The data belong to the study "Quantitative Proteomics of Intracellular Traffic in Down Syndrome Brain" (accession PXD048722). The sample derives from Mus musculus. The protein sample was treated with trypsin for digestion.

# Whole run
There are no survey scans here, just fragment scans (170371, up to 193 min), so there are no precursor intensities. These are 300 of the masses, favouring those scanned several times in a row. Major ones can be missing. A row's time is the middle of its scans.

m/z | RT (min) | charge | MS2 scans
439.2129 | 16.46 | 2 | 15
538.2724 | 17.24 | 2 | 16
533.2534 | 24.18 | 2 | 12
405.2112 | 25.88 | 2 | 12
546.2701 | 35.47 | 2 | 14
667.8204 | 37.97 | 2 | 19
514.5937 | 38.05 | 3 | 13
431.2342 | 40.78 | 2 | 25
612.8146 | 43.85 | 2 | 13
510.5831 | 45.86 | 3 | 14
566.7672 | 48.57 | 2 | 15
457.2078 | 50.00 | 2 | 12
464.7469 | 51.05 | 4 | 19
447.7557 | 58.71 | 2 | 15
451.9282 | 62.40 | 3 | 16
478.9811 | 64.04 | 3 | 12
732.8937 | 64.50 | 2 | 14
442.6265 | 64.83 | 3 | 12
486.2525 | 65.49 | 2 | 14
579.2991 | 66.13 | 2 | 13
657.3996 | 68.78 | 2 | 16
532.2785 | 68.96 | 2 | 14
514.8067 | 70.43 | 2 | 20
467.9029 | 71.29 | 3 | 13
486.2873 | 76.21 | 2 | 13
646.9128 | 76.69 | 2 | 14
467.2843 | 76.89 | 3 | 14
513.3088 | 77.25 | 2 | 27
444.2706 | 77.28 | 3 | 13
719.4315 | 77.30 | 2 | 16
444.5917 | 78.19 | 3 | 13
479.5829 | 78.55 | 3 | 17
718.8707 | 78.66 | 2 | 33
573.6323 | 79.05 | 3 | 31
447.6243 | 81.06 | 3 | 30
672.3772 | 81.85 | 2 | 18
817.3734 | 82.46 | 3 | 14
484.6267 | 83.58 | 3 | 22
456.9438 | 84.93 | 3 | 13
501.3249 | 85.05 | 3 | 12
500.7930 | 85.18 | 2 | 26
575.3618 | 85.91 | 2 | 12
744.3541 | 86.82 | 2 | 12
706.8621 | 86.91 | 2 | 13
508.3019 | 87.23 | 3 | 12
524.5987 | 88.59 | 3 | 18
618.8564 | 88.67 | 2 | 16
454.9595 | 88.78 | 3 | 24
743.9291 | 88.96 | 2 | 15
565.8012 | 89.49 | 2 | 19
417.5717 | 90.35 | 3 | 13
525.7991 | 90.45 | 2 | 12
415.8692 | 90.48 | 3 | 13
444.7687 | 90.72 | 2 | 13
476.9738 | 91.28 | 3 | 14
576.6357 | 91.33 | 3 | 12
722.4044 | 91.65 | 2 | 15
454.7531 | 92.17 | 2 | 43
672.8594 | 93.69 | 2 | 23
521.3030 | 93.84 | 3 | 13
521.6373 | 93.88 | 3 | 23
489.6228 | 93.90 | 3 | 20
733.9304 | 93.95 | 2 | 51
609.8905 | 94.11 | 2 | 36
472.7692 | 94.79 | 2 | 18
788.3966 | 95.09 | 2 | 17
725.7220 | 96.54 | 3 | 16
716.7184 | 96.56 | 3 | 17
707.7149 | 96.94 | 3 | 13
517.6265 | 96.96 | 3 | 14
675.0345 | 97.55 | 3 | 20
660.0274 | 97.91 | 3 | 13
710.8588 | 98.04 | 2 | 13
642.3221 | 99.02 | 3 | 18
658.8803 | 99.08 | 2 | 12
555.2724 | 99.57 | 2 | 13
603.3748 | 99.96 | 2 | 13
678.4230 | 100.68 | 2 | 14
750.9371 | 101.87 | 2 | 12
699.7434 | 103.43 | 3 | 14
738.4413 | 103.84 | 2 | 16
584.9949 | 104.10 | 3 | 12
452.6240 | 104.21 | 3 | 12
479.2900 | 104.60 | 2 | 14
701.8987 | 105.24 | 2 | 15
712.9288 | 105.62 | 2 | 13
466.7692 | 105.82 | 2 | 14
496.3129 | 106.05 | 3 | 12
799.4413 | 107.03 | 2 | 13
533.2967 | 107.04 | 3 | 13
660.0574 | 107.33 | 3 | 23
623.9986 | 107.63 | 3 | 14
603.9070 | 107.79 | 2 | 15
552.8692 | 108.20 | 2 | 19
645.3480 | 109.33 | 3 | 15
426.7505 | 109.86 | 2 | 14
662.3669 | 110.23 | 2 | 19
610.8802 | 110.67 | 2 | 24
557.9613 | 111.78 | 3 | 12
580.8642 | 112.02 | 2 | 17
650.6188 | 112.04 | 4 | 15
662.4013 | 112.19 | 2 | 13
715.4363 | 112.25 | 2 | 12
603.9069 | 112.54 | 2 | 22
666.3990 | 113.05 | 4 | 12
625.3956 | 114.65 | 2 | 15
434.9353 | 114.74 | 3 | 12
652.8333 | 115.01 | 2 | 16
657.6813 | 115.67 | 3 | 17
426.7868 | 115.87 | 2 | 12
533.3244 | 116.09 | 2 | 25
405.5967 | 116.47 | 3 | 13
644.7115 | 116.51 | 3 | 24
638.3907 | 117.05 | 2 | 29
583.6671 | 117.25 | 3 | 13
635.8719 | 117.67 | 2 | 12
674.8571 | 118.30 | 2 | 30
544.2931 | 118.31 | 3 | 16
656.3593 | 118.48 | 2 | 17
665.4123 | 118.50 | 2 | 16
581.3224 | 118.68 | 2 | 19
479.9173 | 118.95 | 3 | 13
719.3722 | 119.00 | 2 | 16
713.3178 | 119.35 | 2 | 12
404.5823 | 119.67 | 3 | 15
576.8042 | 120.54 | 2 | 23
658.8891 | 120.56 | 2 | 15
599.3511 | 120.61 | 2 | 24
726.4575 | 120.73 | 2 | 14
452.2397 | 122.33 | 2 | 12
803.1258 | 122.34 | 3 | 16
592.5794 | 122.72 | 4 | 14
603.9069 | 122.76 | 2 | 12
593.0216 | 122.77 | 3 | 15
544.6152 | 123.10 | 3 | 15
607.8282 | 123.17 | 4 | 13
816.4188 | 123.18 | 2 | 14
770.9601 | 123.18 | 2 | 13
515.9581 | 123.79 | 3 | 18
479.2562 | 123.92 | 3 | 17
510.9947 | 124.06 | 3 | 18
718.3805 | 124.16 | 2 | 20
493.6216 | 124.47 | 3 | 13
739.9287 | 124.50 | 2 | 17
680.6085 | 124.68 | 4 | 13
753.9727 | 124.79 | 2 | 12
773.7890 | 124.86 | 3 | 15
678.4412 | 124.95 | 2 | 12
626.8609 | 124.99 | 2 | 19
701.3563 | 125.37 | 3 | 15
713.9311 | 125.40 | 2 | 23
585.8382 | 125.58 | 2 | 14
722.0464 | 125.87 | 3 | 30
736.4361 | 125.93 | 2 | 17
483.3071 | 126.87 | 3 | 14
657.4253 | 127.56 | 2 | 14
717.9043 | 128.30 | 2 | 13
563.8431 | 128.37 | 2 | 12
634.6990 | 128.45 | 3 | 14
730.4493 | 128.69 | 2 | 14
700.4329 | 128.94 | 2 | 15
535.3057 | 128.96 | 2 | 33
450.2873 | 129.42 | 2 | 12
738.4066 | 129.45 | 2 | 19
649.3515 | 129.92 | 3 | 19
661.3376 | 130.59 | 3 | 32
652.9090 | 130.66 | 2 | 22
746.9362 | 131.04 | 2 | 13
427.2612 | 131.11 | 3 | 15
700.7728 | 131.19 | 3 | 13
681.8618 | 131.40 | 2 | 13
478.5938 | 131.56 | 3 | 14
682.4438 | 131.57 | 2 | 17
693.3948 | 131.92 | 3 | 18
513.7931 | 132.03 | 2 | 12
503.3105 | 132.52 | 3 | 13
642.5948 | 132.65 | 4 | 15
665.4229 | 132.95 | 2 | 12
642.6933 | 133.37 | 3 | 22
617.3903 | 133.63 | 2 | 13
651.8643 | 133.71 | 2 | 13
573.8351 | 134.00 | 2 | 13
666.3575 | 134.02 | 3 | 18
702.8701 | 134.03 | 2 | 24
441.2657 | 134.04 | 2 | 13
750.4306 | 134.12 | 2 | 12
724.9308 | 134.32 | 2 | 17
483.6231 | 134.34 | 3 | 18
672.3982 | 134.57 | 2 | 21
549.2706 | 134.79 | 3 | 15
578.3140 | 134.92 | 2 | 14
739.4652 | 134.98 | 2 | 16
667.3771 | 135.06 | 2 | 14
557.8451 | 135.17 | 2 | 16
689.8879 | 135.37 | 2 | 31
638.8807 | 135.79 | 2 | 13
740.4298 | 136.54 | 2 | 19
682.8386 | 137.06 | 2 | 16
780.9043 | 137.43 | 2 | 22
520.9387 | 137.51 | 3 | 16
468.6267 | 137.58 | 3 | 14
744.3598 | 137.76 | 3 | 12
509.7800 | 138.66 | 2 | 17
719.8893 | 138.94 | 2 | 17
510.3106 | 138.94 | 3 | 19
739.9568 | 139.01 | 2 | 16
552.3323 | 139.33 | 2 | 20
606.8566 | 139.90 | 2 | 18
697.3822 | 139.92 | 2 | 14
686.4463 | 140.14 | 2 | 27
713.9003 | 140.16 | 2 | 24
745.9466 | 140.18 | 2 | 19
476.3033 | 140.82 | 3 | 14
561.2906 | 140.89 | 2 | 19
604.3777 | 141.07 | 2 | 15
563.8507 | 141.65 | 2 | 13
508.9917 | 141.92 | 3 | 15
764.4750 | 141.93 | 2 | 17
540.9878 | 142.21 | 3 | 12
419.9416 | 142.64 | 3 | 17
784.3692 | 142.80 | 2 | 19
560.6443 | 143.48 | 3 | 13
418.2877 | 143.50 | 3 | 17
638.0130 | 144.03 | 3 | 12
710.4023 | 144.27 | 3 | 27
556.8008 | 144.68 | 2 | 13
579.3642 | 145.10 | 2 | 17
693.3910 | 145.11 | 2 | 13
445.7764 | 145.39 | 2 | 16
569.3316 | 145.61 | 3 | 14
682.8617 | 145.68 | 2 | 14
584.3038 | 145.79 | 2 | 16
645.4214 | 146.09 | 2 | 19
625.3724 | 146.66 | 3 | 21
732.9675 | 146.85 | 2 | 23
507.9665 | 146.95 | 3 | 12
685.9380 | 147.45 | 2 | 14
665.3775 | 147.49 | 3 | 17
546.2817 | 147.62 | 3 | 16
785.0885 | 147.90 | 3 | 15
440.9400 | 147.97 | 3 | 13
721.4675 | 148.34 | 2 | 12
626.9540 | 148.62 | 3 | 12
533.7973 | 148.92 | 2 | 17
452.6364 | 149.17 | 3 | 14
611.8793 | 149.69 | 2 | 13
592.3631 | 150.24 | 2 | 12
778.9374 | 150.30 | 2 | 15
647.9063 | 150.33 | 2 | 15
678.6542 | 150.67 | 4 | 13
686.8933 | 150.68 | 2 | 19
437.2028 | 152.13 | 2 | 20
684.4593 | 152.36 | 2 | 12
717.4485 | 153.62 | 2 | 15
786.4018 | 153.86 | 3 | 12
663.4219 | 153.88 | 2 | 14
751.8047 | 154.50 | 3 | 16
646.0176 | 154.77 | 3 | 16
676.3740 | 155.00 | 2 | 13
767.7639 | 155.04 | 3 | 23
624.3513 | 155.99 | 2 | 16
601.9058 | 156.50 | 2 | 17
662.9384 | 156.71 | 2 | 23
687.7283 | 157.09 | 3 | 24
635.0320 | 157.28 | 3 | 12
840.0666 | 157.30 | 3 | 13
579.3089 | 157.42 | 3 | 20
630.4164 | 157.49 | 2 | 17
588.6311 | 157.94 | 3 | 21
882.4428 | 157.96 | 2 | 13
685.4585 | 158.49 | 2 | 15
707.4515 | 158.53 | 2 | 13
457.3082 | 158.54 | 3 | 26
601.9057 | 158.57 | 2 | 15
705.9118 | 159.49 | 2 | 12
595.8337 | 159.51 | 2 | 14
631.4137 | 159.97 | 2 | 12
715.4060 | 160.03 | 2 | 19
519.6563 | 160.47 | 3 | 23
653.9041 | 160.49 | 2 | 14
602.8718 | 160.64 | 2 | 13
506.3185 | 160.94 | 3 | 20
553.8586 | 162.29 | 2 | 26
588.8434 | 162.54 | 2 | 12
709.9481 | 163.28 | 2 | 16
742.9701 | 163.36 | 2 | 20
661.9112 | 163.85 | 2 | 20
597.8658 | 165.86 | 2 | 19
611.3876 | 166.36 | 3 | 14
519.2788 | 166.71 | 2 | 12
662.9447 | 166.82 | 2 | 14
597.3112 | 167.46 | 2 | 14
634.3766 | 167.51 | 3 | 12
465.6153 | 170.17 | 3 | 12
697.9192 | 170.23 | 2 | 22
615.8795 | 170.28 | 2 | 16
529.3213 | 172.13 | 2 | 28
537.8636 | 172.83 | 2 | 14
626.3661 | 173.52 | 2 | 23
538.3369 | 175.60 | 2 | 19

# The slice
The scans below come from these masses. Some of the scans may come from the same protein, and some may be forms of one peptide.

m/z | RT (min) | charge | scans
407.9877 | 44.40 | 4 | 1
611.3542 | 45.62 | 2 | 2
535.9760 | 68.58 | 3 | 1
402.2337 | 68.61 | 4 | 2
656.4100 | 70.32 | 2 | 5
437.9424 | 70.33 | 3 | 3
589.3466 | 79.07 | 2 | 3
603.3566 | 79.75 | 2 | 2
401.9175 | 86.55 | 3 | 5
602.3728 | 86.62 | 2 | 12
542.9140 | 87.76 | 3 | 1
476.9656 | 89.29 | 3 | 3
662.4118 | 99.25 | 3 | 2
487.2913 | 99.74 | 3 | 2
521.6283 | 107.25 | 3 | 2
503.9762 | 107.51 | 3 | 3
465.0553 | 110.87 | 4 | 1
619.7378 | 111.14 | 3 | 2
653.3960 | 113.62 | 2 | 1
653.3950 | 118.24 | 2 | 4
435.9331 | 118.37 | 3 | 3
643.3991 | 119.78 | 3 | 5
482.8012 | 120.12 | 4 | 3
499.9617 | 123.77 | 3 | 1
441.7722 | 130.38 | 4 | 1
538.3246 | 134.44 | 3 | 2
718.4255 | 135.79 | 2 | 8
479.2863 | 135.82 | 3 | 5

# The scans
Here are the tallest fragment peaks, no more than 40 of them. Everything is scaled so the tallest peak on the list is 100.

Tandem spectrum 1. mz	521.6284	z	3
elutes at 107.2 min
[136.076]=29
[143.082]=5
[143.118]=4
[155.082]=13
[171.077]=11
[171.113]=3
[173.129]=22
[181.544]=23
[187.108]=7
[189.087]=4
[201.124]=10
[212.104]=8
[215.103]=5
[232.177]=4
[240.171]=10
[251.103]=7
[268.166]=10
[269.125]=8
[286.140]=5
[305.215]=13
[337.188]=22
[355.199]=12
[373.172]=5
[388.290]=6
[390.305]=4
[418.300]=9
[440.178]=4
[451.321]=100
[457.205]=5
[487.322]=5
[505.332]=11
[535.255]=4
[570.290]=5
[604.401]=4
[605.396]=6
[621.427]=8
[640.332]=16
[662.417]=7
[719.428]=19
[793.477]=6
Peak identities: 451.321 y1+ +K[TMTpro], 621.427 y3+ +VA, 793.477 y5+ +GD, 189.087 b2+ +ST, 457.205 b5+ +NPG, 570.290 b6+ +I, 505.332 y2-NH3+, 604.401 y3-NH3+, 719.428 y4-NH3+, 171.077 b2-H2O+, 440.178 b5-NH3+, 268.166 PGI internal, 269.125 NPG internal, 286.140 IGD internal, 355.199 PGIS internal, 373.172 SIGD internal, 305.215 tag ion
Possible sequences: {"STNPGISIGDVAK[TMTpro]": 0.98}
From: High mobility group protein B3 (Hmgb3, O54879)

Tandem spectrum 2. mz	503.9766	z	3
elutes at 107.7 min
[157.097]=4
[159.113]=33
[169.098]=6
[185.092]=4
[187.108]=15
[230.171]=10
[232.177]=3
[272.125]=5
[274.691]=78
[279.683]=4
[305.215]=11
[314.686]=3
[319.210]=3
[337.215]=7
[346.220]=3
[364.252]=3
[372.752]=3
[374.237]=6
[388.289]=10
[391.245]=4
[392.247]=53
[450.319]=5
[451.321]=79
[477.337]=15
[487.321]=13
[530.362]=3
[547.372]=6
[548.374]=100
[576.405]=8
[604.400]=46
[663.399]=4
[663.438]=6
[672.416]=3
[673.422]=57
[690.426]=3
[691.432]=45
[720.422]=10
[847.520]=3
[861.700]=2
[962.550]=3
Peak identities: 451.321 y1+ +K[TMTpro], 548.374 y2+ +P, 274.691 y2++, 663.399 y3+ +D, 720.422 y4+ +G, 392.247 b1+ +[TMTpro]-S, 604.400 b3+ +IV, 691.432 b4+ +S, 847.520 b6+ +VG, 962.550 b7+ +D, 530.362 y2-H2O+, 487.321 b2-H2O+, 673.422 b4-H2O+, 364.252 a1+, 477.337 a2+, 576.405 a3+, 663.438 a4+, 157.097 VG internal, 159.113 VS-CO internal, 169.098 VS-H2O internal, 187.108 VS internal, 272.125 VGD internal, 305.215 tag ion
Possible sequences: {"[TMTpro]-SIVSVGDPK[TMTpro]": 0.99}
From: Serine/threonine-protein kinase PAK 1 (Pak1, O88643) (or a close relative)

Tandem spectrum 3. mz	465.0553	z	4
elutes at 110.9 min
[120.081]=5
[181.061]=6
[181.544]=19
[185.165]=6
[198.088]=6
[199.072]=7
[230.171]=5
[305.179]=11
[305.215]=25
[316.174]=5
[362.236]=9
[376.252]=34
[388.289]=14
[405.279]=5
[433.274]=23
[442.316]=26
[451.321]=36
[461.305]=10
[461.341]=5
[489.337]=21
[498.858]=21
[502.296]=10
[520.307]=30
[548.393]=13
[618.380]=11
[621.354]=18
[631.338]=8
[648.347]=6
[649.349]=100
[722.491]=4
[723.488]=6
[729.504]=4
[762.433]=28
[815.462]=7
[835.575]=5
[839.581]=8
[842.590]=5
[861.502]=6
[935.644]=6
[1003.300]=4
Peak identities: 451.321 y1+ +K[TMTpro], 442.316 y2++ +K[TMTpro], 498.858 y3++ +L, 548.393 y4++ +V, 362.236 b1+ +[TMTpro]-G, 433.274 b2+ +A, 520.307 b3+ +S, 649.349 b4+ +E, 762.433 b5+ +I, 861.502 b6+ +V, 502.296 b3-H2O+, 631.338 b4-H2O+, 405.279 a2+, 621.354 a4+, 305.215 tag ion
Possible sequences: {"[TMTpro]-GASEIVLK[TMTpro]K[TMTpro]": 0.99}
From: Plasma membrane calcium-transporting ATPase 2 (Atp2b2, Q9R0K7)

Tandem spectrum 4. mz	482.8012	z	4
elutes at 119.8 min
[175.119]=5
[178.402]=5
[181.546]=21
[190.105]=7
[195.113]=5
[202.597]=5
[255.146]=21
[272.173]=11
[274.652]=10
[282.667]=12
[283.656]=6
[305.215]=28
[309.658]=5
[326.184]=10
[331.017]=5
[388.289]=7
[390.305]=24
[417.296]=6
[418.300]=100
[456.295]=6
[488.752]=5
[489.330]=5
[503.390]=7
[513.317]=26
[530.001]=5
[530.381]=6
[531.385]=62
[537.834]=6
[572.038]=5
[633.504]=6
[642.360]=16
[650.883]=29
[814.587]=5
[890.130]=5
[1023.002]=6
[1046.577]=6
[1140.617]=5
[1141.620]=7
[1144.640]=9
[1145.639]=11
Peak identities: 175.119 y1+ +R, 272.173 y2+ +P, 456.295 y4+ +AL, 513.317 y5+ +G, 642.360 y6+ +E, 537.834 y7++ +K[TMTpro], 650.883 y9++ +PE, 418.300 b1+ +[TMTpro]-I, 531.385 b2+ +L, 255.146 y2-NH3+, 390.305 a1+, 503.390 a2+, 195.113 PP internal, 305.215 tag ion
Possible sequences: {"[TMTpro]-ILPPEK[TMTpro]EGALPR": 0.99}
From: Plasma membrane calcium-transporting ATPase 2 (Atp2b2, Q9R0K7)

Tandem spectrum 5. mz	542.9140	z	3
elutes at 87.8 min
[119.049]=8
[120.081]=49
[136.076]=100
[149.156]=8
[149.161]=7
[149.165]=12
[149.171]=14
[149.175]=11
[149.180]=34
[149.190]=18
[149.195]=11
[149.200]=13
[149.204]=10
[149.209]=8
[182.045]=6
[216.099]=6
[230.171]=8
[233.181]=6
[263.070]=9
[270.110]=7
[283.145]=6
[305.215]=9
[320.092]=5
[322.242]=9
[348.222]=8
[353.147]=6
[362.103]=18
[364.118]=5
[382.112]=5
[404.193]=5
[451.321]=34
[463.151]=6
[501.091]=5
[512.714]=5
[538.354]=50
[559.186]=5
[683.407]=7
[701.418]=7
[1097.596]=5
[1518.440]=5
Peak identities: 451.321 y1+ +K[TMTpro], 538.354 y2+ +S, 701.418 y3+ +Y, 362.103 b3+ +[Acetyl]-GDM[Oxidation], 463.151 b4+ +T, 683.407 y3-H2O+, 559.186 b5-H2O+, 216.099 TN internal, 263.070 DM[Oxidation] internal, 364.118 DM[Oxidation]T internal, 120.081 immonium F, 136.076 immonium Y, 305.215 tag ion
Possible sequences: {"[Acetyl]-GDM[Oxidation]TNSDFYSK[TMTpro]": 0.99}
From: Plasma membrane calcium-transporting ATPase 2 (Atp2b2, Q9R0K7)

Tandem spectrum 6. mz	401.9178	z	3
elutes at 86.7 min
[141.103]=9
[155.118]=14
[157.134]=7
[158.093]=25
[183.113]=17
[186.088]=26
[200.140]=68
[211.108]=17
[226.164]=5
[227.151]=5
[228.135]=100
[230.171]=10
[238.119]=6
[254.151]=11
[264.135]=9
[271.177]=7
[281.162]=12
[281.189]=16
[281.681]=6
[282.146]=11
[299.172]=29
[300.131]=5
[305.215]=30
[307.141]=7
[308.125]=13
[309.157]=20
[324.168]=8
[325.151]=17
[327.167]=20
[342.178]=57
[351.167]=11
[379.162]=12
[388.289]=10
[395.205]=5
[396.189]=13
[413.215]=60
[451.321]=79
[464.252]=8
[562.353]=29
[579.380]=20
Peak identities: 451.321 y1+ +K[TMTpro], 226.164 y1++, 579.380 y2+ +Q, 228.135 b2+ +NL, 342.178 b3+ +N, 413.215 b4+ +A, 562.353 y2-NH3+, 281.681 y2-NH3++, 211.108 b2-NH3+, 324.168 b3-H2O+, 325.151 b3-NH3+, 395.205 b4-H2O+, 396.189 b4-NH3+, 200.140 a2+, 158.093 NA-CO internal, 186.088 NA internal, 299.172 LNA internal, 305.215 tag ion
Possible sequences: {"NLNAIVQK[TMTpro]": 0.99}
From: Coronin-1A (Coro1a, O89053)

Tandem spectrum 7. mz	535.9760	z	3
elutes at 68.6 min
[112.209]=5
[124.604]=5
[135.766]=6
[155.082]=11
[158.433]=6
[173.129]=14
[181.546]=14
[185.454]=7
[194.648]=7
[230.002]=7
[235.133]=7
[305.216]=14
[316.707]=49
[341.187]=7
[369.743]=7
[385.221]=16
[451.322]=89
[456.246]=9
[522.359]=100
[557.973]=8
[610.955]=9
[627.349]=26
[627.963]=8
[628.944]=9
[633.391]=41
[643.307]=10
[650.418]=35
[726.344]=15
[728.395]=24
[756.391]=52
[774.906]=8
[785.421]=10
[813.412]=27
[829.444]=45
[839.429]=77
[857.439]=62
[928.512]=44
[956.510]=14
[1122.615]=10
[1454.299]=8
Peak identities: 451.322 y1+ +K[TMTpro], 522.359 y2+ +A, 650.418 y3+ +Q, 385.221 b3+ +LDR, 627.349 b5+ +LE, 756.391 b6+ +E, 857.439 b7+ +T, 956.510 b8+ +V, 633.391 y3-NH3+, 839.429 b7-H2O+, 728.395 a6+, 829.444 a7+, 928.512 a8+, 305.216 tag ion
Possible sequences: {"LDRLEETVQAK[TMTpro]": 0.99}
From: Coronin-1A (Coro1a, O89053)

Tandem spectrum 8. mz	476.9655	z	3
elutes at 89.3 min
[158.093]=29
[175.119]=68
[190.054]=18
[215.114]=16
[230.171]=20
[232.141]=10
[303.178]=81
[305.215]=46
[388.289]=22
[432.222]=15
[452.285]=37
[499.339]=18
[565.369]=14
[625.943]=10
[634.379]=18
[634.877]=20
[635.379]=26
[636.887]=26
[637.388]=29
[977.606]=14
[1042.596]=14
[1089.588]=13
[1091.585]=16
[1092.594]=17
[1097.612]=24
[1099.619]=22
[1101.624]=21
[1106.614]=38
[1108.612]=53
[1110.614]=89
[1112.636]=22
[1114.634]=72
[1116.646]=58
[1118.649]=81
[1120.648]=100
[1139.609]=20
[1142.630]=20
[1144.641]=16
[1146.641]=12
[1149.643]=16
Peak identities: 175.119 y1+ +R, 232.141 y2+ +G, 303.178 y3+ +A, 432.222 y4+ +E, 977.606 y6+ +LK[TMTpro], 452.285 b1+ +[TMTpro]-F, 565.369 b2+ +L, 499.339 b3++ +K[TMTpro], 158.093 y1-NH3+, 215.114 y2-NH3+, 305.215 tag ion
Possible sequences: {"[TMTpro]-FLK[TMTpro]EAGR": 0.99}
From: Plasma membrane calcium-transporting ATPase 2 (Atp2b2, Q9R0K7)

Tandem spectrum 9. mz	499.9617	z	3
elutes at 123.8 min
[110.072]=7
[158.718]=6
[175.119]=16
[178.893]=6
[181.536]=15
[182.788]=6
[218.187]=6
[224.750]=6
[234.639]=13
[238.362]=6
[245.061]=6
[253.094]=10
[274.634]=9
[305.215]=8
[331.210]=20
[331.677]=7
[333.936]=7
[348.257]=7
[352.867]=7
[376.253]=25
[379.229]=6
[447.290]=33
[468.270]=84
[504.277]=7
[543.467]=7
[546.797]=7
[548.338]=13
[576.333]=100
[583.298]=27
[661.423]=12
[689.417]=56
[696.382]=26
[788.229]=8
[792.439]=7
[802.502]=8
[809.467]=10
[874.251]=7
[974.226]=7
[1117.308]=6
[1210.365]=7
Peak identities: 175.119 y1+ +R, 331.210 y3+ +GV, 468.270 y4+ +H, 234.639 y4++, 583.298 y5+ +D, 696.382 y6+ +L, 809.467 y7+ +L, 376.253 b1+ +[TMTpro]-A, 447.290 b2+ +A, 576.333 b3+ +E, 689.417 b4+ +L, 802.502 b5+ +L, 792.439 y7-NH3+, 348.257 a1+, 548.338 a3+, 661.423 a4+, 253.094 DH internal, 110.072 immonium H, 305.215 tag ion
Possible sequences: {"[TMTpro]-AAELLLDHGVR": 0.99}
From: Protein phosphatase 1 regulatory inhibitor subunit 16B (Ppp1r16b, Q8VHQ3)

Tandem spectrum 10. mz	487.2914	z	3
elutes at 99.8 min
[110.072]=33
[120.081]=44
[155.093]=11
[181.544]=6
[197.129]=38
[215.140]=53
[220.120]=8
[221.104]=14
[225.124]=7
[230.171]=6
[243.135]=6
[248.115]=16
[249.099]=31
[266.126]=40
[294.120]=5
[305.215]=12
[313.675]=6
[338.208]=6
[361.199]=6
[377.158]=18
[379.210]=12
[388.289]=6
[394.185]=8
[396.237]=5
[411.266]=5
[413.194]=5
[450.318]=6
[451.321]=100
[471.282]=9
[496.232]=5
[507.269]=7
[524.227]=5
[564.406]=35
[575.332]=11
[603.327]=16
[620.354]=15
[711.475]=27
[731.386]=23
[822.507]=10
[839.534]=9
Peak identities: 451.321 y1+ +K[TMTpro], 564.406 y2+ +L, 711.475 y3+ +F, 839.534 y4+ +Q, 243.135 b2+ +EL, 822.507 y4-NH3+, 225.124 b2-H2O+, 338.208 b3-H2O+, 603.327 b5-H2O+, 731.386 b6-H2O+, 215.140 a2+, 266.126 QH internal, 379.210 LQH internal, 394.185 QHQ internal, 413.194 HQF internal, 507.269 LQHQ internal, 110.072 immonium H, 120.081 immonium F, 305.215 tag ion
Possible sequences: {"ELLQHQFLK[TMTpro]": 0.99}
From: Serine/threonine-protein kinase PAK 1 (Pak1, O88643)

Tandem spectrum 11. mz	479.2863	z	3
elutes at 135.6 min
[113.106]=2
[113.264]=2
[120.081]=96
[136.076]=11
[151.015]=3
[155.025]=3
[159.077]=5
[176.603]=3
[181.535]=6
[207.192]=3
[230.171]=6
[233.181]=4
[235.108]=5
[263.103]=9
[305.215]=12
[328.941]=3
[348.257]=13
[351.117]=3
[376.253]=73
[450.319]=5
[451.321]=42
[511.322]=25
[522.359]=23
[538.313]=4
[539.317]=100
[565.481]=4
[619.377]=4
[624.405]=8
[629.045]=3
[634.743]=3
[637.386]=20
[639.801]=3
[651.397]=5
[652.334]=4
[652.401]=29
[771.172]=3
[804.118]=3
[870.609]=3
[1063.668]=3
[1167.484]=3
Peak identities: 451.321 y1+ +K[TMTpro], 522.359 y2+ +A, 637.386 y3+ +D, 376.253 b1+ +[TMTpro]-A, 539.317 b2+ +Y, 652.401 b3+ +I, 619.377 y3-H2O+, 348.257 a1+, 511.322 a2+, 624.405 a3+, 235.108 FD-CO internal, 263.103 FD internal, 120.081 immonium F, 136.076 immonium Y, 305.215 tag ion
Possible sequences: {"[TMTpro]-AYIFDAK[TMTpro]": 0.98}
From: Rabenosyn-5 (Rbsn, Q80Y56)

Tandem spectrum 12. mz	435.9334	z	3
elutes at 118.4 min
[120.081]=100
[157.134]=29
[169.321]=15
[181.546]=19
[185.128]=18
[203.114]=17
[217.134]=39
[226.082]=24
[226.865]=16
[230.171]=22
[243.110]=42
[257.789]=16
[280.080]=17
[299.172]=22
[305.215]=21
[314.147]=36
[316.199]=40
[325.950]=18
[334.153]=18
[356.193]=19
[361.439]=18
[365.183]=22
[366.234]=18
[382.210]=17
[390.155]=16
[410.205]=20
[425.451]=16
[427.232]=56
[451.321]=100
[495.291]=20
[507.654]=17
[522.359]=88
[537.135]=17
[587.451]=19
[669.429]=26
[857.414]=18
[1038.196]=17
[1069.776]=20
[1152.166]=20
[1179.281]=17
Peak identities: 451.321 y1+ +K[TMTpro], 522.359 y2+ +A, 669.429 y3+ +F, 185.128 b2+ +LA, 299.172 b3+ +N, 427.232 b4+ +Q, 410.205 b4-NH3+, 157.134 a2+, 243.110 NQ internal, 314.147 ANQ internal, 356.193 NQI internal, 120.081 immonium F, 305.215 tag ion
Possible sequences: {"LANQIPFAK[TMTpro]": 0.99}
From: Armadillo repeat-containing protein 10 (Armc10, Q9D0L7)

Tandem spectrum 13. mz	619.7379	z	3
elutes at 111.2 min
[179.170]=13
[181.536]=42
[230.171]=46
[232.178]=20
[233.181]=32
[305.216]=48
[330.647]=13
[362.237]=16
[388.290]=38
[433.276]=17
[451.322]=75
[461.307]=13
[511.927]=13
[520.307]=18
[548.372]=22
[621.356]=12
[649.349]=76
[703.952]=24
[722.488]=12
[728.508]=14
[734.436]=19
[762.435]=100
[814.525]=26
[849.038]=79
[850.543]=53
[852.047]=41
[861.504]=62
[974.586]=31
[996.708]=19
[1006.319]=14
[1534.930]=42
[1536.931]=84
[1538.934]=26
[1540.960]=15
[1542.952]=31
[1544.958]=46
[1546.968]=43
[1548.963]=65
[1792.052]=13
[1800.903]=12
The same neutral mass as scan 3, at another charge and at about the same time. Shared peaks include that scan's b1+, b2+, b3+, b4+, b5+, b6+ and y1+.
Peak identities: 451.322 y1+ +K[TMTpro], 996.708 y3+ +LK[TMTpro], 362.237 b1+ +[TMTpro]-G, 433.276 b2+ +A, 520.307 b3+ +S, 649.349 b4+ +E, 762.435 b5+ +I, 861.504 b6+ +V, 974.586 b7+ +L, 703.952 b8++ +K[TMTpro], 621.356 a4+, 734.436 a5+, 305.216 tag ion
Possible sequences: {"[TMTpro]-GASEIVLK[TMTpro]K[TMTpro]": 0.99}
From: Plasma membrane calcium-transporting ATPase 2 (Atp2b2, Q9R0K7)

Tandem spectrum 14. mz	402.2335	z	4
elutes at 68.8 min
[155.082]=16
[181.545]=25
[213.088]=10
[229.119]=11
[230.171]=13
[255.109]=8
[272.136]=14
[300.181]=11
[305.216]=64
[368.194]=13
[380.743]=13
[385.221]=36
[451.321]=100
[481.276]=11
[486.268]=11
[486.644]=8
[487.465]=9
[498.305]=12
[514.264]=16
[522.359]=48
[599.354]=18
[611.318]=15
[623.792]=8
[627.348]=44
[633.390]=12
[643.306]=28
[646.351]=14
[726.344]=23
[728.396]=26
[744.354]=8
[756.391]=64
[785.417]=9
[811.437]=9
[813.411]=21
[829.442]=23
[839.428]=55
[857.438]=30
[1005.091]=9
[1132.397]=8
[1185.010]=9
Same neutral mass as scan 7, in a different charge state and at about the same time. Shared peaks include scan 7's b3+, b5+, b6+, b7+, y1+ and y2+.
Peak identities: 451.321 y1+ +K[TMTpro], 522.359 y2+ +A, 229.119 b2+ +LD, 385.221 b3+ +R, 498.305 b4+ +L, 627.348 b5+ +E, 756.391 b6+ +E, 857.438 b7+ +T, 633.390 y3-NH3+, 368.194 b3-NH3+, 481.276 b4-NH3+, 839.428 b7-H2O+, 599.354 a5+, 728.396 a6+, 829.442 a7+, 272.136 DR internal, 514.264 DRLE internal, 305.216 tag ion
Possible sequences: {"LDRLEETVQAK[TMTpro]": 0.99}
From: Coronin-1A (Coro1a, O89053)

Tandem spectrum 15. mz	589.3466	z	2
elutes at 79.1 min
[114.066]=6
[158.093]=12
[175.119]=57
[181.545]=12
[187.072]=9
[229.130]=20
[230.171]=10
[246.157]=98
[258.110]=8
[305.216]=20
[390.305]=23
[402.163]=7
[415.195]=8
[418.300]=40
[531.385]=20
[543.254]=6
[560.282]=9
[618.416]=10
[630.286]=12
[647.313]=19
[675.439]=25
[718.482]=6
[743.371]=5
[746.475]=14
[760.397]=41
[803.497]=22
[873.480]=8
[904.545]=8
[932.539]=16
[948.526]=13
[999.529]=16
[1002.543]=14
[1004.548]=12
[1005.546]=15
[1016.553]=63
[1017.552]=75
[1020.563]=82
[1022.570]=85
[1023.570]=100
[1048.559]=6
Peak identities: 175.119 y1+ +R, 246.157 y2+ +A, 560.282 y6+, 647.313 y7+ +S, 760.397 y8+ +L, 418.300 b1+ +[TMTpro]-I, 531.385 b2+ +L, 618.416 b3+ +S, 675.439 b4+ +G, 746.475 b5+ +A, 803.497 b6+ +G, 932.539 b7+ +E, 158.093 y1-NH3+, 229.130 y2-NH3+, 415.195 y4-NH3+, 543.254 y6-NH3+, 630.286 y7-NH3+, 743.371 y8-NH3+, 390.305 a1+, 718.482 a5+, 904.545 a7+, 187.072 GE internal, 258.110 AGE internal, 305.216 tag ion
Possible sequences: {"[TMTpro]-ILSGAGEAR": 0.99}
From: Plasma membrane calcium-transporting ATPase 2 (Atp2b2, Q9R0K7)

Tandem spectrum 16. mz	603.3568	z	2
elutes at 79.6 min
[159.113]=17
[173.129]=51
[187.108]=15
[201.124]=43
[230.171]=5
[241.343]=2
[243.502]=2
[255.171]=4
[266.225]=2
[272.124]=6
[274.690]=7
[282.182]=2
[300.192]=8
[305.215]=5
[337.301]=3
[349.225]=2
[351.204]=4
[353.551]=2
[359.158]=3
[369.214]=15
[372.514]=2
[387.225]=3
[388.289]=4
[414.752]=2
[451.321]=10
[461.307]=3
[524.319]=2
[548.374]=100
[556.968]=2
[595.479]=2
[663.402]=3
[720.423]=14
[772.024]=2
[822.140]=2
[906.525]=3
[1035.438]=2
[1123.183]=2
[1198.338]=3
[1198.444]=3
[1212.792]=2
Compared with scan 2, this peptide measures about 304.21 Da lighter. Recurring here: scan 2's y1+, y2+, y3+ and y4+. Moved by the same mass: that scan's b3+ to 300.192, b4+ to 387.225.
Peak identities: 451.321 y1+ +K[TMTpro], 548.374 y2+ +P, 663.402 y3+ +D, 720.423 y4+ +G, 906.525 y6+ +SV, 201.124 b2+ +SI, 300.192 b3+ +V, 387.225 b4+ +S, 282.182 b3-H2O+, 369.214 b4-H2O+, 173.129 a2+, 159.113 VS-CO internal, 187.108 VS internal, 272.124 VGD internal, 359.158 SVGD internal, 305.215 tag ion
Possible sequences: {"SIVSVGDPK[TMTpro]": 0.99}
From: Serine/threonine-protein kinase PAK 1 (Pak1, O88643) (or a close relative)

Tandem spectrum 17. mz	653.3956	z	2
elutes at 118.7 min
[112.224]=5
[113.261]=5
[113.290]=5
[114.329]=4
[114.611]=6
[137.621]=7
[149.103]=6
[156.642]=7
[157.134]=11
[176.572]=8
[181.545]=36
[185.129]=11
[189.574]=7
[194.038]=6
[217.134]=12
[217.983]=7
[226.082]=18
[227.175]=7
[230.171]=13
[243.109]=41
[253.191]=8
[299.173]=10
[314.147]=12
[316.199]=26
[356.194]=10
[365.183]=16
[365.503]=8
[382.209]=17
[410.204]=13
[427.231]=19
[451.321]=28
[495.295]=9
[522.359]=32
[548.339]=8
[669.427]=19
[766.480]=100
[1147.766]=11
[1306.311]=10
The same neutral mass as scan 12, in a different charge state and at about the same time. The peaks in common include that scan's b2+, b3+, b4+, y1+, y2+ and y3+.
Peak identities: 451.321 y1+ +K[TMTpro], 522.359 y2+ +A, 669.427 y3+ +F, 766.480 y4+ +P, 185.129 b2+ +LA, 299.173 b3+ +N, 427.231 b4+ +Q, 410.204 b4-NH3+, 157.134 a2+, 243.109 NQ internal, 314.147 ANQ internal, 356.194 NQI internal
Possible sequences: {"LANQIPFAK[TMTpro]": 0.99}
From: Armadillo repeat-containing protein 10 (Armc10, Q9D0L7)

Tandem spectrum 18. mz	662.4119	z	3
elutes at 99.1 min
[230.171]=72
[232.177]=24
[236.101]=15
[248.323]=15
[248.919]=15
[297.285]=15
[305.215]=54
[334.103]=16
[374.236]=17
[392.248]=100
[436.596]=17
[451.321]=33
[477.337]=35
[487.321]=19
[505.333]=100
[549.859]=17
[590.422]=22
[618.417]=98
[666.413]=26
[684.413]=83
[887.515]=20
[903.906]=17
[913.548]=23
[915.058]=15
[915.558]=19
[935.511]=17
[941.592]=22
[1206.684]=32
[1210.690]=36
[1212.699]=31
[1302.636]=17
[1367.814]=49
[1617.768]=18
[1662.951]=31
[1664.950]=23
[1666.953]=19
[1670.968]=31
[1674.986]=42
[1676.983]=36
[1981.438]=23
Peak identities: 451.321 y1+ +K[TMTpro], 666.413 y3+ +TN, 549.859 y4++ +K[TMTpro], 1367.814 y7+ +PGD, 684.413 y7++, 392.248 b1+ +[TMTpro]-S, 505.333 b2+ +I, 618.417 b3+ +L, 887.515 b6+ +PGD, 487.321 b2-H2O+, 477.337 a2+, 590.422 a3+, 305.215 tag ion
Possible sequences: {"[TMTpro]-SILPGDK[TMTpro]TNK[TMTpro]": 0.99}
From: Serine/threonine-protein kinase PAK 1 (Pak1, O88643)

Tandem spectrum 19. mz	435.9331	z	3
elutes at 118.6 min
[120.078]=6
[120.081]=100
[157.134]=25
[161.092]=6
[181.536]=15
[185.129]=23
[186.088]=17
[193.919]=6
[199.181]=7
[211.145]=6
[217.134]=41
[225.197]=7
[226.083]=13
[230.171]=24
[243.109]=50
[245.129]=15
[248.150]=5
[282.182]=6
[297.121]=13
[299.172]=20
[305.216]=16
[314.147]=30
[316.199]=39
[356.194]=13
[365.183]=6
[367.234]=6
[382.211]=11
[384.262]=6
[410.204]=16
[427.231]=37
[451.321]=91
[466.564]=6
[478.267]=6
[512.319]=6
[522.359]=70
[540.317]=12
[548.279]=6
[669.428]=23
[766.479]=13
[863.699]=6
Same neutral mass as scan 17, in a different charge state and at about the same time. Shared peaks include that scan's b2+, b3+, b4+, y1+, y2+, y3+ and y4+.
Peak identities: 451.321 y1+ +K[TMTpro], 522.359 y2+ +A, 669.428 y3+ +F, 766.479 y4+ +P, 185.129 b2+ +LA, 299.172 b3+ +N, 427.231 b4+ +Q, 540.317 b5+ +I, 410.204 b4-NH3+, 157.134 a2+, 512.319 a5+, 186.088 AN internal, 211.145 IP internal, 217.134 PF-CO internal, 243.109 NQ internal, 245.129 PF internal, 314.147 ANQ internal, 356.194 NQI internal, 120.081 immonium F, 305.216 tag ion
Possible sequences: {"LANQIPFAK[TMTpro]": 0.99}
From: Armadillo repeat-containing protein 10 (Armc10, Q9D0L7)

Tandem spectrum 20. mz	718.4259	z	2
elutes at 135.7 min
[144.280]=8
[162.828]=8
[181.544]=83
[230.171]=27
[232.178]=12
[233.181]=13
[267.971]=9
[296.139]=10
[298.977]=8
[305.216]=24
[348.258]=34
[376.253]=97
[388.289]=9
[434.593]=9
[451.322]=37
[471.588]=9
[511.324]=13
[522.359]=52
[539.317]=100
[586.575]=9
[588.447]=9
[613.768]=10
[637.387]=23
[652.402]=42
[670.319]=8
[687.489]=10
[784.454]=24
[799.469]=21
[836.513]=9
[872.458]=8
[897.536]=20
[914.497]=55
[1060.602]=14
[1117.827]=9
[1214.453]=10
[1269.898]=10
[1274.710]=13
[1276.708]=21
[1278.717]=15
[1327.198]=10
Same neutral mass as scan 11, in a different charge state and at about the same time. Shared peaks include that scan's b1+, b2+, b3+, y1+, y2+ and y3+.
Peak identities: 451.322 y1+ +K[TMTpro], 522.359 y2+ +A, 637.387 y3+ +D, 784.454 y4+ +F, 897.536 y5+ +I, 1060.602 y6+ +Y, 376.253 b1+ +[TMTpro]-A, 539.317 b2+ +Y, 652.402 b3+ +I, 799.469 b4+ +F, 914.497 b5+ +D, 348.258 a1+, 511.324 a2+, 305.216 tag ion
Possible sequences: {"[TMTpro]-AYIFDAK[TMTpro]": 0.99}
From: Rabenosyn-5 (Rbsn, Q80Y56)

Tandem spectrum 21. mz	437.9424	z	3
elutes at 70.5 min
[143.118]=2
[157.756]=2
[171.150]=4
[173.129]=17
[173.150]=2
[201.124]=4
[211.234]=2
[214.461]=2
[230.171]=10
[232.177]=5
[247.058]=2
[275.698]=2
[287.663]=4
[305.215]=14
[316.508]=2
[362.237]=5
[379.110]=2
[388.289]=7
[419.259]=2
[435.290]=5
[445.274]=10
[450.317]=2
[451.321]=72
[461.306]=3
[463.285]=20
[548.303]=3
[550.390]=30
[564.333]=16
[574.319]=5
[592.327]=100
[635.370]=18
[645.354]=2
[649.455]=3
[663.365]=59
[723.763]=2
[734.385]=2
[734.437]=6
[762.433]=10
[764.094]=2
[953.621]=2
Peak identities: 451.321 y1+ +K[TMTpro], 550.390 y2+ +V, 275.698 y2++, 649.455 y3+ +V, 362.237 b1+ +[TMTpro]-G, 463.285 b2+ +T, 592.327 b3+ +E, 663.365 b4+ +A, 762.433 b5+ +V, 445.274 b2-H2O+, 574.319 b3-H2O+, 645.354 b4-H2O+, 435.290 a2+, 564.333 a3+, 635.370 a4+, 734.437 a5+, 305.215 tag ion
Possible sequences: {"[TMTpro]-GTEAVVK[TMTpro]": 0.99}
From: Plasma membrane calcium-transporting ATPase 2 (Atp2b2, Q9R0K7)

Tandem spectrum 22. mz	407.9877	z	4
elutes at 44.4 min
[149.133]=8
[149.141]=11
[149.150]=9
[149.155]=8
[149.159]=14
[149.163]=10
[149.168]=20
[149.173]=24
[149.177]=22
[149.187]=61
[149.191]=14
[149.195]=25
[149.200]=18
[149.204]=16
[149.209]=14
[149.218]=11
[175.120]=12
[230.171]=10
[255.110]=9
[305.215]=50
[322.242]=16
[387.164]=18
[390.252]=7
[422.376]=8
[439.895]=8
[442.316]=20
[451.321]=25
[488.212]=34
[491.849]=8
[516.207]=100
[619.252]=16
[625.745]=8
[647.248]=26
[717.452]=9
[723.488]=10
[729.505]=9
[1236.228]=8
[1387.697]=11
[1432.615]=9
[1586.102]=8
Peak identities: 451.321 y1+ +K[TMTpro], 442.316 y2++ +K[TMTpro], 491.849 y3++ +V, 387.164 b3+ +DRD, 516.207 b4+ +E, 647.248 b5+ +M, 255.110 b2-NH3+, 488.212 a4+, 619.252 a5+, 305.215 tag ion
Possible sequences: {"DRDEMVK[TMTpro]K[TMTpro]": 0.99}
From: Plasma membrane calcium-transporting ATPase 2 (Atp2b2, Q9R0K7)

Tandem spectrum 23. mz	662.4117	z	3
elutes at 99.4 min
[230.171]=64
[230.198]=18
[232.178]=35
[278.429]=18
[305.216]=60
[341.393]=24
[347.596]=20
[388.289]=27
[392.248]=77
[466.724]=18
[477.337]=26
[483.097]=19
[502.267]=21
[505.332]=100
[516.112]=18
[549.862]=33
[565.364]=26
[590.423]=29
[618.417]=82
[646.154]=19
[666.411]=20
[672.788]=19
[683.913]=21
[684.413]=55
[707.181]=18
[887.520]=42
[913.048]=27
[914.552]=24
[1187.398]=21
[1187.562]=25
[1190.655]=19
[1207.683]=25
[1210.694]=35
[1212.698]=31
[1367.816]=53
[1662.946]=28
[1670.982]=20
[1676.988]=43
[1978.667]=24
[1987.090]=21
The same precursor as scan 18 and at about the same time. The peaks in common include scan 18's b1+, b2+, b3+, b6+, y3+, y4++, y7+ and y7++.
Peak identities: 565.364 y2+ +NK[TMTpro], 666.411 y3+ +T, 549.862 y4++ +K[TMTpro], 1367.816 y7+ +PGD, 684.413 y7++, 392.248 b1+ +[TMTpro]-S, 505.332 b2+ +I, 618.417 b3+ +L, 887.520 b6+ +PGD, 477.337 a2+, 590.423 a3+, 305.216 tag ion
Possible sequences: {"[TMTpro]-SILPGDK[TMTpro]TNK[TMTpro]": 0.99}
From: Serine/threonine-protein kinase PAK 1 (Pak1, O88643)

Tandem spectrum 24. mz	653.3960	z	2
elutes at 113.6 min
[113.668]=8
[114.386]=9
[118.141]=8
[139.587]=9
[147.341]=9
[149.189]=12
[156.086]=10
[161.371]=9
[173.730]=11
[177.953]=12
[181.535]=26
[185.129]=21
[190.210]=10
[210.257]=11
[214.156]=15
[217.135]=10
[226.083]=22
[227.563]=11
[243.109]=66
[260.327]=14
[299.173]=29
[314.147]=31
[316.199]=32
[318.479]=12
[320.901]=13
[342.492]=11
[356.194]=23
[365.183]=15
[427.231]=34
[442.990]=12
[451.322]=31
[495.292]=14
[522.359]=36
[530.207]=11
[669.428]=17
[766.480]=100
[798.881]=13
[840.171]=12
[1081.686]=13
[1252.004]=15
The same neutral mass as scan 19, in a different charge state, but 5 min earlier. Recurring here: scan 19's b2+, b3+, b4+, y1+, y2+, y3+ and y4+.
Peak identities: 451.322 y1+ +K[TMTpro], 522.359 y2+ +A, 669.428 y3+ +F, 766.480 y4+ +P, 185.129 b2+ +LA, 299.173 b3+ +N, 427.231 b4+ +Q, 314.147 ANQ internal, 356.194 NQI internal
Possible sequences: {"LANQIPFAK[TMTpro]": 0.99}
From: Armadillo repeat-containing protein 10 (Armc10, Q9D0L7)

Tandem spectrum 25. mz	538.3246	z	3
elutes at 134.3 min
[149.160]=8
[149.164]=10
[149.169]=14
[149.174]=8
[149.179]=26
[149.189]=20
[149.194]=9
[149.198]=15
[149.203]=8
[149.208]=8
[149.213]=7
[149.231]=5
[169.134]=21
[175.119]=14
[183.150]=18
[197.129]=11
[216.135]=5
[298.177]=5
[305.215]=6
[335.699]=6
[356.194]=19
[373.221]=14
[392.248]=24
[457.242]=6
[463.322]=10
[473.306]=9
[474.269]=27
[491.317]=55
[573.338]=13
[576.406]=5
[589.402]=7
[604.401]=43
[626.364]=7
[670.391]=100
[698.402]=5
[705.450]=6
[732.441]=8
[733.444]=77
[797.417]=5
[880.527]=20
Peak identities: 175.119 y1+ +R, 373.221 y3+ +PT, 474.269 y4+ +T, 573.338 y5+ +V, 670.391 y6+ +P, 335.699 y6++, 880.527 y8+ +PL, 392.248 b1+ +[TMTpro]-S, 491.317 b2+ +V, 604.401 b3+ +I, 733.444 b4+ +E, 356.194 y3-NH3+, 457.242 y4-NH3+, 473.306 b2-H2O+, 463.322 a2+, 576.406 a3+, 705.450 a4+, 169.134 PV-CO internal, 197.129 PV internal, 298.177 PVT internal, 305.215 tag ion
Possible sequences: {"[TMTpro]-SVIEPLPVTPTR": 0.99}
From: Serine/threonine-protein kinase PAK 1 (Pak1, O88643)

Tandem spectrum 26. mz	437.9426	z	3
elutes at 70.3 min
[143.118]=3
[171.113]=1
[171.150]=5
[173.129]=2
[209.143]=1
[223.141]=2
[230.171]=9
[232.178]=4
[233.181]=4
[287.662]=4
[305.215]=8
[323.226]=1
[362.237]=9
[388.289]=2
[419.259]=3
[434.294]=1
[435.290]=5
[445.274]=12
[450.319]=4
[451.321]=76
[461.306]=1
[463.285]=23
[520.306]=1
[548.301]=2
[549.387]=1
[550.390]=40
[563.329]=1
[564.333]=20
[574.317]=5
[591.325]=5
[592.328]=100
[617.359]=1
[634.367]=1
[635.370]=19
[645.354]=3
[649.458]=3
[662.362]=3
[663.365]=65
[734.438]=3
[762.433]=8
Same precursor as scan 21 and at about the same time. Shared peaks include that scan's b1+, b2+, b3+, b4+, b5+, y1+, y2+ and y3+.
Peak identities: 451.321 y1+ +K[TMTpro], 550.390 y2+ +V, 649.458 y3+ +V, 362.237 b1+ +[TMTpro]-G, 463.285 b2+ +T, 592.328 b3+ +E, 663.365 b4+ +A, 762.433 b5+ +V, 434.294 y1-NH3+, 445.274 b2-H2O+, 574.317 b3-H2O+, 645.354 b4-H2O+, 435.290 a2+, 564.333 a3+, 635.370 a4+, 734.438 a5+, 143.118 AV-CO internal, 171.113 AV internal, 305.215 tag ion
Possible sequences: {"[TMTpro]-GTEAVVK[TMTpro]": 0.99}
From: Plasma membrane calcium-transporting ATPase 2 (Atp2b2, Q9R0K7)

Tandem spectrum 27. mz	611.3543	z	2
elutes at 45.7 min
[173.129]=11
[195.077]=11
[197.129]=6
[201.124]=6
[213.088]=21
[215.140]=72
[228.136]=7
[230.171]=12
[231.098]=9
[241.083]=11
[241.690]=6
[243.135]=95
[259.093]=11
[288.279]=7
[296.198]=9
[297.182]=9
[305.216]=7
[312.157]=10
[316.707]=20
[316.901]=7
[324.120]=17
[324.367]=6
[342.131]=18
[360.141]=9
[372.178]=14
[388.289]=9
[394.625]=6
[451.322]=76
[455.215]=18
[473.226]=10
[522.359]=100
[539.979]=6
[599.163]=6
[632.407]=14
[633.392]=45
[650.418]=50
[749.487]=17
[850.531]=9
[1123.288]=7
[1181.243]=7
Compared with scan 14, the neutral mass is about 384.21 Da lighter. Shared peaks include scan 14's y1+ and y2+. Shifted by that mass: scan 14's b5+ to 243.135 (b2+ here), b6+ to 372.178 (b3+ here), b7+ to 473.226 (b4+ here).
Peak identities: 451.322 y1+ +K[TMTpro], 522.359 y2+ +A, 650.418 y3+ +Q, 749.487 y4+ +V, 850.531 y5+ +T, 243.135 b2+ +LE, 372.178 b3+ +E, 473.226 b4+ +T, 632.407 y3-H2O+, 633.392 y3-NH3+, 455.215 b4-H2O+, 215.140 a2+, 173.129 TV-CO internal, 201.124 TV internal, 213.088 ET-H2O internal, 228.136 VQ internal, 231.098 ET internal, 241.083 EE-H2O internal, 259.093 EE internal, 342.131 EET-H2O internal, 360.141 EET internal, 305.216 tag ion
Possible sequences: {"LEETVQAK[TMTpro]": 0.99}
From: Coronin-1A (Coro1a, O89053)

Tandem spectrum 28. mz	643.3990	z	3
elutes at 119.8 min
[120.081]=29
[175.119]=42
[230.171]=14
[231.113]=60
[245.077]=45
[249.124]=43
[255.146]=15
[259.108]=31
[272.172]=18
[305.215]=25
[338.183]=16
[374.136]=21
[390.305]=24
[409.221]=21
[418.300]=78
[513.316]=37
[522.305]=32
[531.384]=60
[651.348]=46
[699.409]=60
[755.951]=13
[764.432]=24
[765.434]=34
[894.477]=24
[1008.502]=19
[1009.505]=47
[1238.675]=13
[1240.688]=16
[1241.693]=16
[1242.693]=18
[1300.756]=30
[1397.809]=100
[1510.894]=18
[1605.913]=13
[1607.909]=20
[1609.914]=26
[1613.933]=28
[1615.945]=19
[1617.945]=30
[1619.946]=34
Same neutral mass as scan 4, in a different charge state and at about the same time. The peaks in common include scan 4's b1+, b2+, y1+, y2+ and y5+.
Peak identities: 175.119 y1+ +R, 272.172 y2+ +P, 513.316 y5+ +GAL, 1300.756 y9+, 1397.809 y10+ +P, 699.409 y10++, 1510.894 y11+ +L, 755.951 y11++, 418.300 b1+ +[TMTpro]-I, 531.384 b2+ +L, 255.146 y2-NH3+, 390.305 a1+, 305.215 tag ion
Possible sequences: {"[TMTpro]-ILPPEK[TMTpro]EGALPR": 0.99}
From: Plasma membrane calcium-transporting ATPase 2 (Atp2b2, Q9R0K7)

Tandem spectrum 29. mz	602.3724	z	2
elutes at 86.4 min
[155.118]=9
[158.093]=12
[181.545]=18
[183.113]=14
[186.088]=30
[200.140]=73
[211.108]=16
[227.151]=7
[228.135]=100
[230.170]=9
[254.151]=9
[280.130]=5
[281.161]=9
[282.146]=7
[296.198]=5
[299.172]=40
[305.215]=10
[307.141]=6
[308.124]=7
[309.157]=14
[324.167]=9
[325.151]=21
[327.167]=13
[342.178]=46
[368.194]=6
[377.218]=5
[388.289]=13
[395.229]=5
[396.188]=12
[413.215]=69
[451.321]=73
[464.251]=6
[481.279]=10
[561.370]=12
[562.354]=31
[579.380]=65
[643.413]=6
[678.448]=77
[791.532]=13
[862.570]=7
Same neutral mass as scan 6, in a different charge state and at about the same time. Recurring here: scan 6's b2+, b3+, b4+, y1+ and y2+.
Peak identities: 451.321 y1+ +K[TMTpro], 579.380 y2+ +Q, 678.448 y3+ +V, 791.532 y4+ +I, 862.570 y5+ +A, 228.135 b2+ +NL, 342.178 b3+ +N, 413.215 b4+ +A, 561.370 y2-H2O+, 562.354 y2-NH3+, 211.108 b2-NH3+, 324.167 b3-H2O+, 325.151 b3-NH3+, 396.188 b4-NH3+, 200.140 a2+, 158.093 NA-CO internal, 186.088 NA internal, 299.172 LNA internal, 305.215 tag ion
Possible sequences: {"NLNAIVQK[TMTpro]": 0.99}
From: Coronin-1A (Coro1a, O89053)

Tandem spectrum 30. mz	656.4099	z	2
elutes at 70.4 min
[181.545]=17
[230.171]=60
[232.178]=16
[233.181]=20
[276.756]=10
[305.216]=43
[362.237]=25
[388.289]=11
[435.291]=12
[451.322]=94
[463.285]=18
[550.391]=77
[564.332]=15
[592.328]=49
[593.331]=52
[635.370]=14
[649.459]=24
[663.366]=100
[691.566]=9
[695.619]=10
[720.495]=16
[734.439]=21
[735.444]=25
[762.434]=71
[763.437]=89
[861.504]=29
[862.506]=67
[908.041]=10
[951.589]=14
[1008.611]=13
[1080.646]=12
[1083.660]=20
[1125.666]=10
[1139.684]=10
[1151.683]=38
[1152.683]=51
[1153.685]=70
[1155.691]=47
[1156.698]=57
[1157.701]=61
Same neutral mass as scan 21, at another charge and at about the same time. The peaks in common include scan 21's b1+, b2+, b3+, b4+, b5+, y1+, y2+ and y3+.
Peak identities: 451.322 y1+ +K[TMTpro], 550.391 y2+ +V, 649.459 y3+ +V, 720.495 y4+ +A, 362.237 b1+ +[TMTpro]-G, 463.285 b2+ +T, 592.328 b3+ +E, 663.366 b4+ +A, 762.434 b5+ +V, 861.504 b6+ +V, 435.291 a2+, 564.332 a3+, 635.370 a4+, 734.439 a5+, 305.216 tag ion
Possible sequences: {"[TMTpro]-GTEAVVK[TMTpro]": 0.99}
From: Plasma membrane calcium-transporting ATPase 2 (Atp2b2, Q9R0K7)

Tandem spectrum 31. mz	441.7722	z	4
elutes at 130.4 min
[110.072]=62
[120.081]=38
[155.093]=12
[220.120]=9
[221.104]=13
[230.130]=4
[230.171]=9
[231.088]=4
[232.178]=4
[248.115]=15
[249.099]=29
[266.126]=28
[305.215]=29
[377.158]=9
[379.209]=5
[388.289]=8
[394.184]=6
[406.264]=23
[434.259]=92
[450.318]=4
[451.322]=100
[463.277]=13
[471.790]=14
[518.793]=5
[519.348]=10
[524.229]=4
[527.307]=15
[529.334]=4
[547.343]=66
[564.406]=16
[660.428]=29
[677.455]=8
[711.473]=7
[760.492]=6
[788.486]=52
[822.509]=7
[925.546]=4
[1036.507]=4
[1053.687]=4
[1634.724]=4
Relative to scan 10, this peptide measures about 304.21 Da heavier. Recurring here: that scan's y1+, y2+ and y3+. Moved by the same mass: that scan's b2+ to 547.343.
Peak identities: 451.322 y1+ +K[TMTpro], 564.406 y2+ +L, 711.473 y3+ +F, 434.259 b1+ +[TMTpro]-E, 547.343 b2+ +L, 660.428 b3+ +L, 788.486 b4+ +Q, 925.546 b5+ +H, 463.277 b5++, 527.307 b6++ +Q, 822.509 y4-NH3+, 529.334 b2-H2O+, 518.793 b6-NH3++, 406.264 a1+, 519.348 a2+, 760.492 a4+, 266.126 QH internal, 379.209 LQH internal, 394.184 QHQ internal, 110.072 immonium H, 120.081 immonium F, 305.215 tag ion
Possible sequences: {"[TMTpro]-ELLQHQFLK[TMTpro]": 0.99}
From: Serine/threonine-protein kinase PAK 1 (Pak1, O88643)

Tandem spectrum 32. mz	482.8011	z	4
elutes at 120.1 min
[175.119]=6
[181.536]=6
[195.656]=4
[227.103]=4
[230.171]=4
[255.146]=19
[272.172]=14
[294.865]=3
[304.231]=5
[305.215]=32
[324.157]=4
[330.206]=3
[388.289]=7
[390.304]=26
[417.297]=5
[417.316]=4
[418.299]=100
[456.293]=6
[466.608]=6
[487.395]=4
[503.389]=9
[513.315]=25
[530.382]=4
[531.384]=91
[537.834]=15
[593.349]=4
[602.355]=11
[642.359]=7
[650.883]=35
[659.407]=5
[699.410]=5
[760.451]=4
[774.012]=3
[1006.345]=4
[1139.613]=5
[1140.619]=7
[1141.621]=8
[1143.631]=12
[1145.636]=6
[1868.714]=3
The same neutral mass as scan 28, in a different charge state and at about the same time. Shared peaks include scan 28's b1+, b2+, y1+, y2+, y5+ and y10++.
Peak identities: 175.119 y1+ +R, 272.172 y2+ +P, 456.293 y4+ +AL, 513.315 y5+ +G, 642.359 y6+ +E, 537.834 y7++ +K[TMTpro], 602.355 y8++ +E, 650.883 y9++ +P, 699.410 y10++ +P, 466.608 y10+++, 418.299 b1+ +[TMTpro]-I, 531.384 b2+ +L, 255.146 y2-NH3+, 593.349 y8-H2O++, 390.304 a1+, 503.389 a2+, 227.103 PE internal, 324.157 PPE internal, 659.407 PEK[TMTpro] internal, 305.215 tag ion
Possible sequences: {"[TMTpro]-ILPPEK[TMTpro]EGALPR": 0.99}
From: Plasma membrane calcium-transporting ATPase 2 (Atp2b2, Q9R0K7)

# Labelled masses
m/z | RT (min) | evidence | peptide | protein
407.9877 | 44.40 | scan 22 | DRDEMVK[TMTpro]K[TMTpro] | Atp2b2
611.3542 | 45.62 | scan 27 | LEETVQAK[TMTpro] | Coro1a
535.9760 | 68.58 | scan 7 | LDRLEETVQAK[TMTpro] | Coro1a
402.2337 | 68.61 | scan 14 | LDRLEETVQAK[TMTpro] | Coro1a
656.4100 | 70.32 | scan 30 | [TMTpro]-GTEAVVK[TMTpro] | Atp2b2
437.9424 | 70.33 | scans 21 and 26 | [TMTpro]-GTEAVVK[TMTpro] | Atp2b2
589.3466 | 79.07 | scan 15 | [TMTpro]-ILSGAGEAR | Atp2b2
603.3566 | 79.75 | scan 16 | SIVSVGDPK[TMTpro] | Pak1 (or a close relative)
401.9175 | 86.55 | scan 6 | NLNAIVQK[TMTpro] | Coro1a
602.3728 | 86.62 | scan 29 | NLNAIVQK[TMTpro] | Coro1a
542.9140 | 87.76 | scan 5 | [Acetyl]-GDM[Oxidation]TNSDFYSK[TMTpro] | Atp2b2
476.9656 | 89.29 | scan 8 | [TMTpro]-FLK[TMTpro]EAGR | Atp2b2
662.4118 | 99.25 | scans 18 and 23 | [TMTpro]-SILPGDK[TMTpro]TNK[TMTpro] | Pak1
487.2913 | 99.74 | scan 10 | ELLQHQFLK[TMTpro] | Pak1
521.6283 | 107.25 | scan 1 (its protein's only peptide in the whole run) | STNPGISIGDVAK[TMTpro] | Hmgb3 (rests on one peptide)
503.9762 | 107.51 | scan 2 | [TMTpro]-SIVSVGDPK[TMTpro] | Pak1 (or a close relative)
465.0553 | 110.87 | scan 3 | [TMTpro]-GASEIVLK[TMTpro]K[TMTpro] | Atp2b2
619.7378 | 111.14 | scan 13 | [TMTpro]-GASEIVLK[TMTpro]K[TMTpro] | Atp2b2
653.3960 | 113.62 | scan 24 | LANQIPFAK[TMTpro] | Armc10
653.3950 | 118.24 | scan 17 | LANQIPFAK[TMTpro] | Armc10
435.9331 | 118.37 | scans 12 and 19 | LANQIPFAK[TMTpro] | Armc10
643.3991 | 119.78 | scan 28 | [TMTpro]-ILPPEK[TMTpro]EGALPR | Atp2b2
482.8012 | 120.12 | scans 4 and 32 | [TMTpro]-ILPPEK[TMTpro]EGALPR | Atp2b2
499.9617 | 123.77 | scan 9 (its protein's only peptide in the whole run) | [TMTpro]-AAELLLDHGVR | Ppp1r16b (rests on one peptide)
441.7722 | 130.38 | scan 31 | [TMTpro]-ELLQHQFLK[TMTpro] | Pak1
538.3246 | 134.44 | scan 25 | [TMTpro]-SVIEPLPVTPTR | Pak1
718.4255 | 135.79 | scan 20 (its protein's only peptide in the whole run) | [TMTpro]-AYIFDAK[TMTpro] | Rbsn (rests on one peptide)
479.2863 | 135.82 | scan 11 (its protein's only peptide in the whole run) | [TMTpro]-AYIFDAK[TMTpro] | Rbsn (rests on one peptide)

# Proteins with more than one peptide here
- Scans 2, 10, 16, 18, 23, 25 and 31: 4 peptides of Serine/threonine-protein kinase PAK 1 (Pak1, O88643). These scans cover residues 57-66, 204-215, 259-267 and 514-522 of its 545 residues. 1 of the peptides could also come from a close relative.
- Scans 3, 4, 5, 8, 13, 15, 21, 22, 26, 28, 30 and 32: 7 peptides of Plasma membrane calcium-transporting ATPase 2 (Atp2b2, Q9R0K7). These scans cover residues 2-12, 39-45, 507-518, 581-589, 593-601, 607-614 and 1046-1052 of its 1198 residues.
- Scans 6, 7, 14, 27 and 29: 3 peptides of Coronin-1A (Coro1a, O89053). These scans cover residues 439-446 and 451-461 of its 461 residues.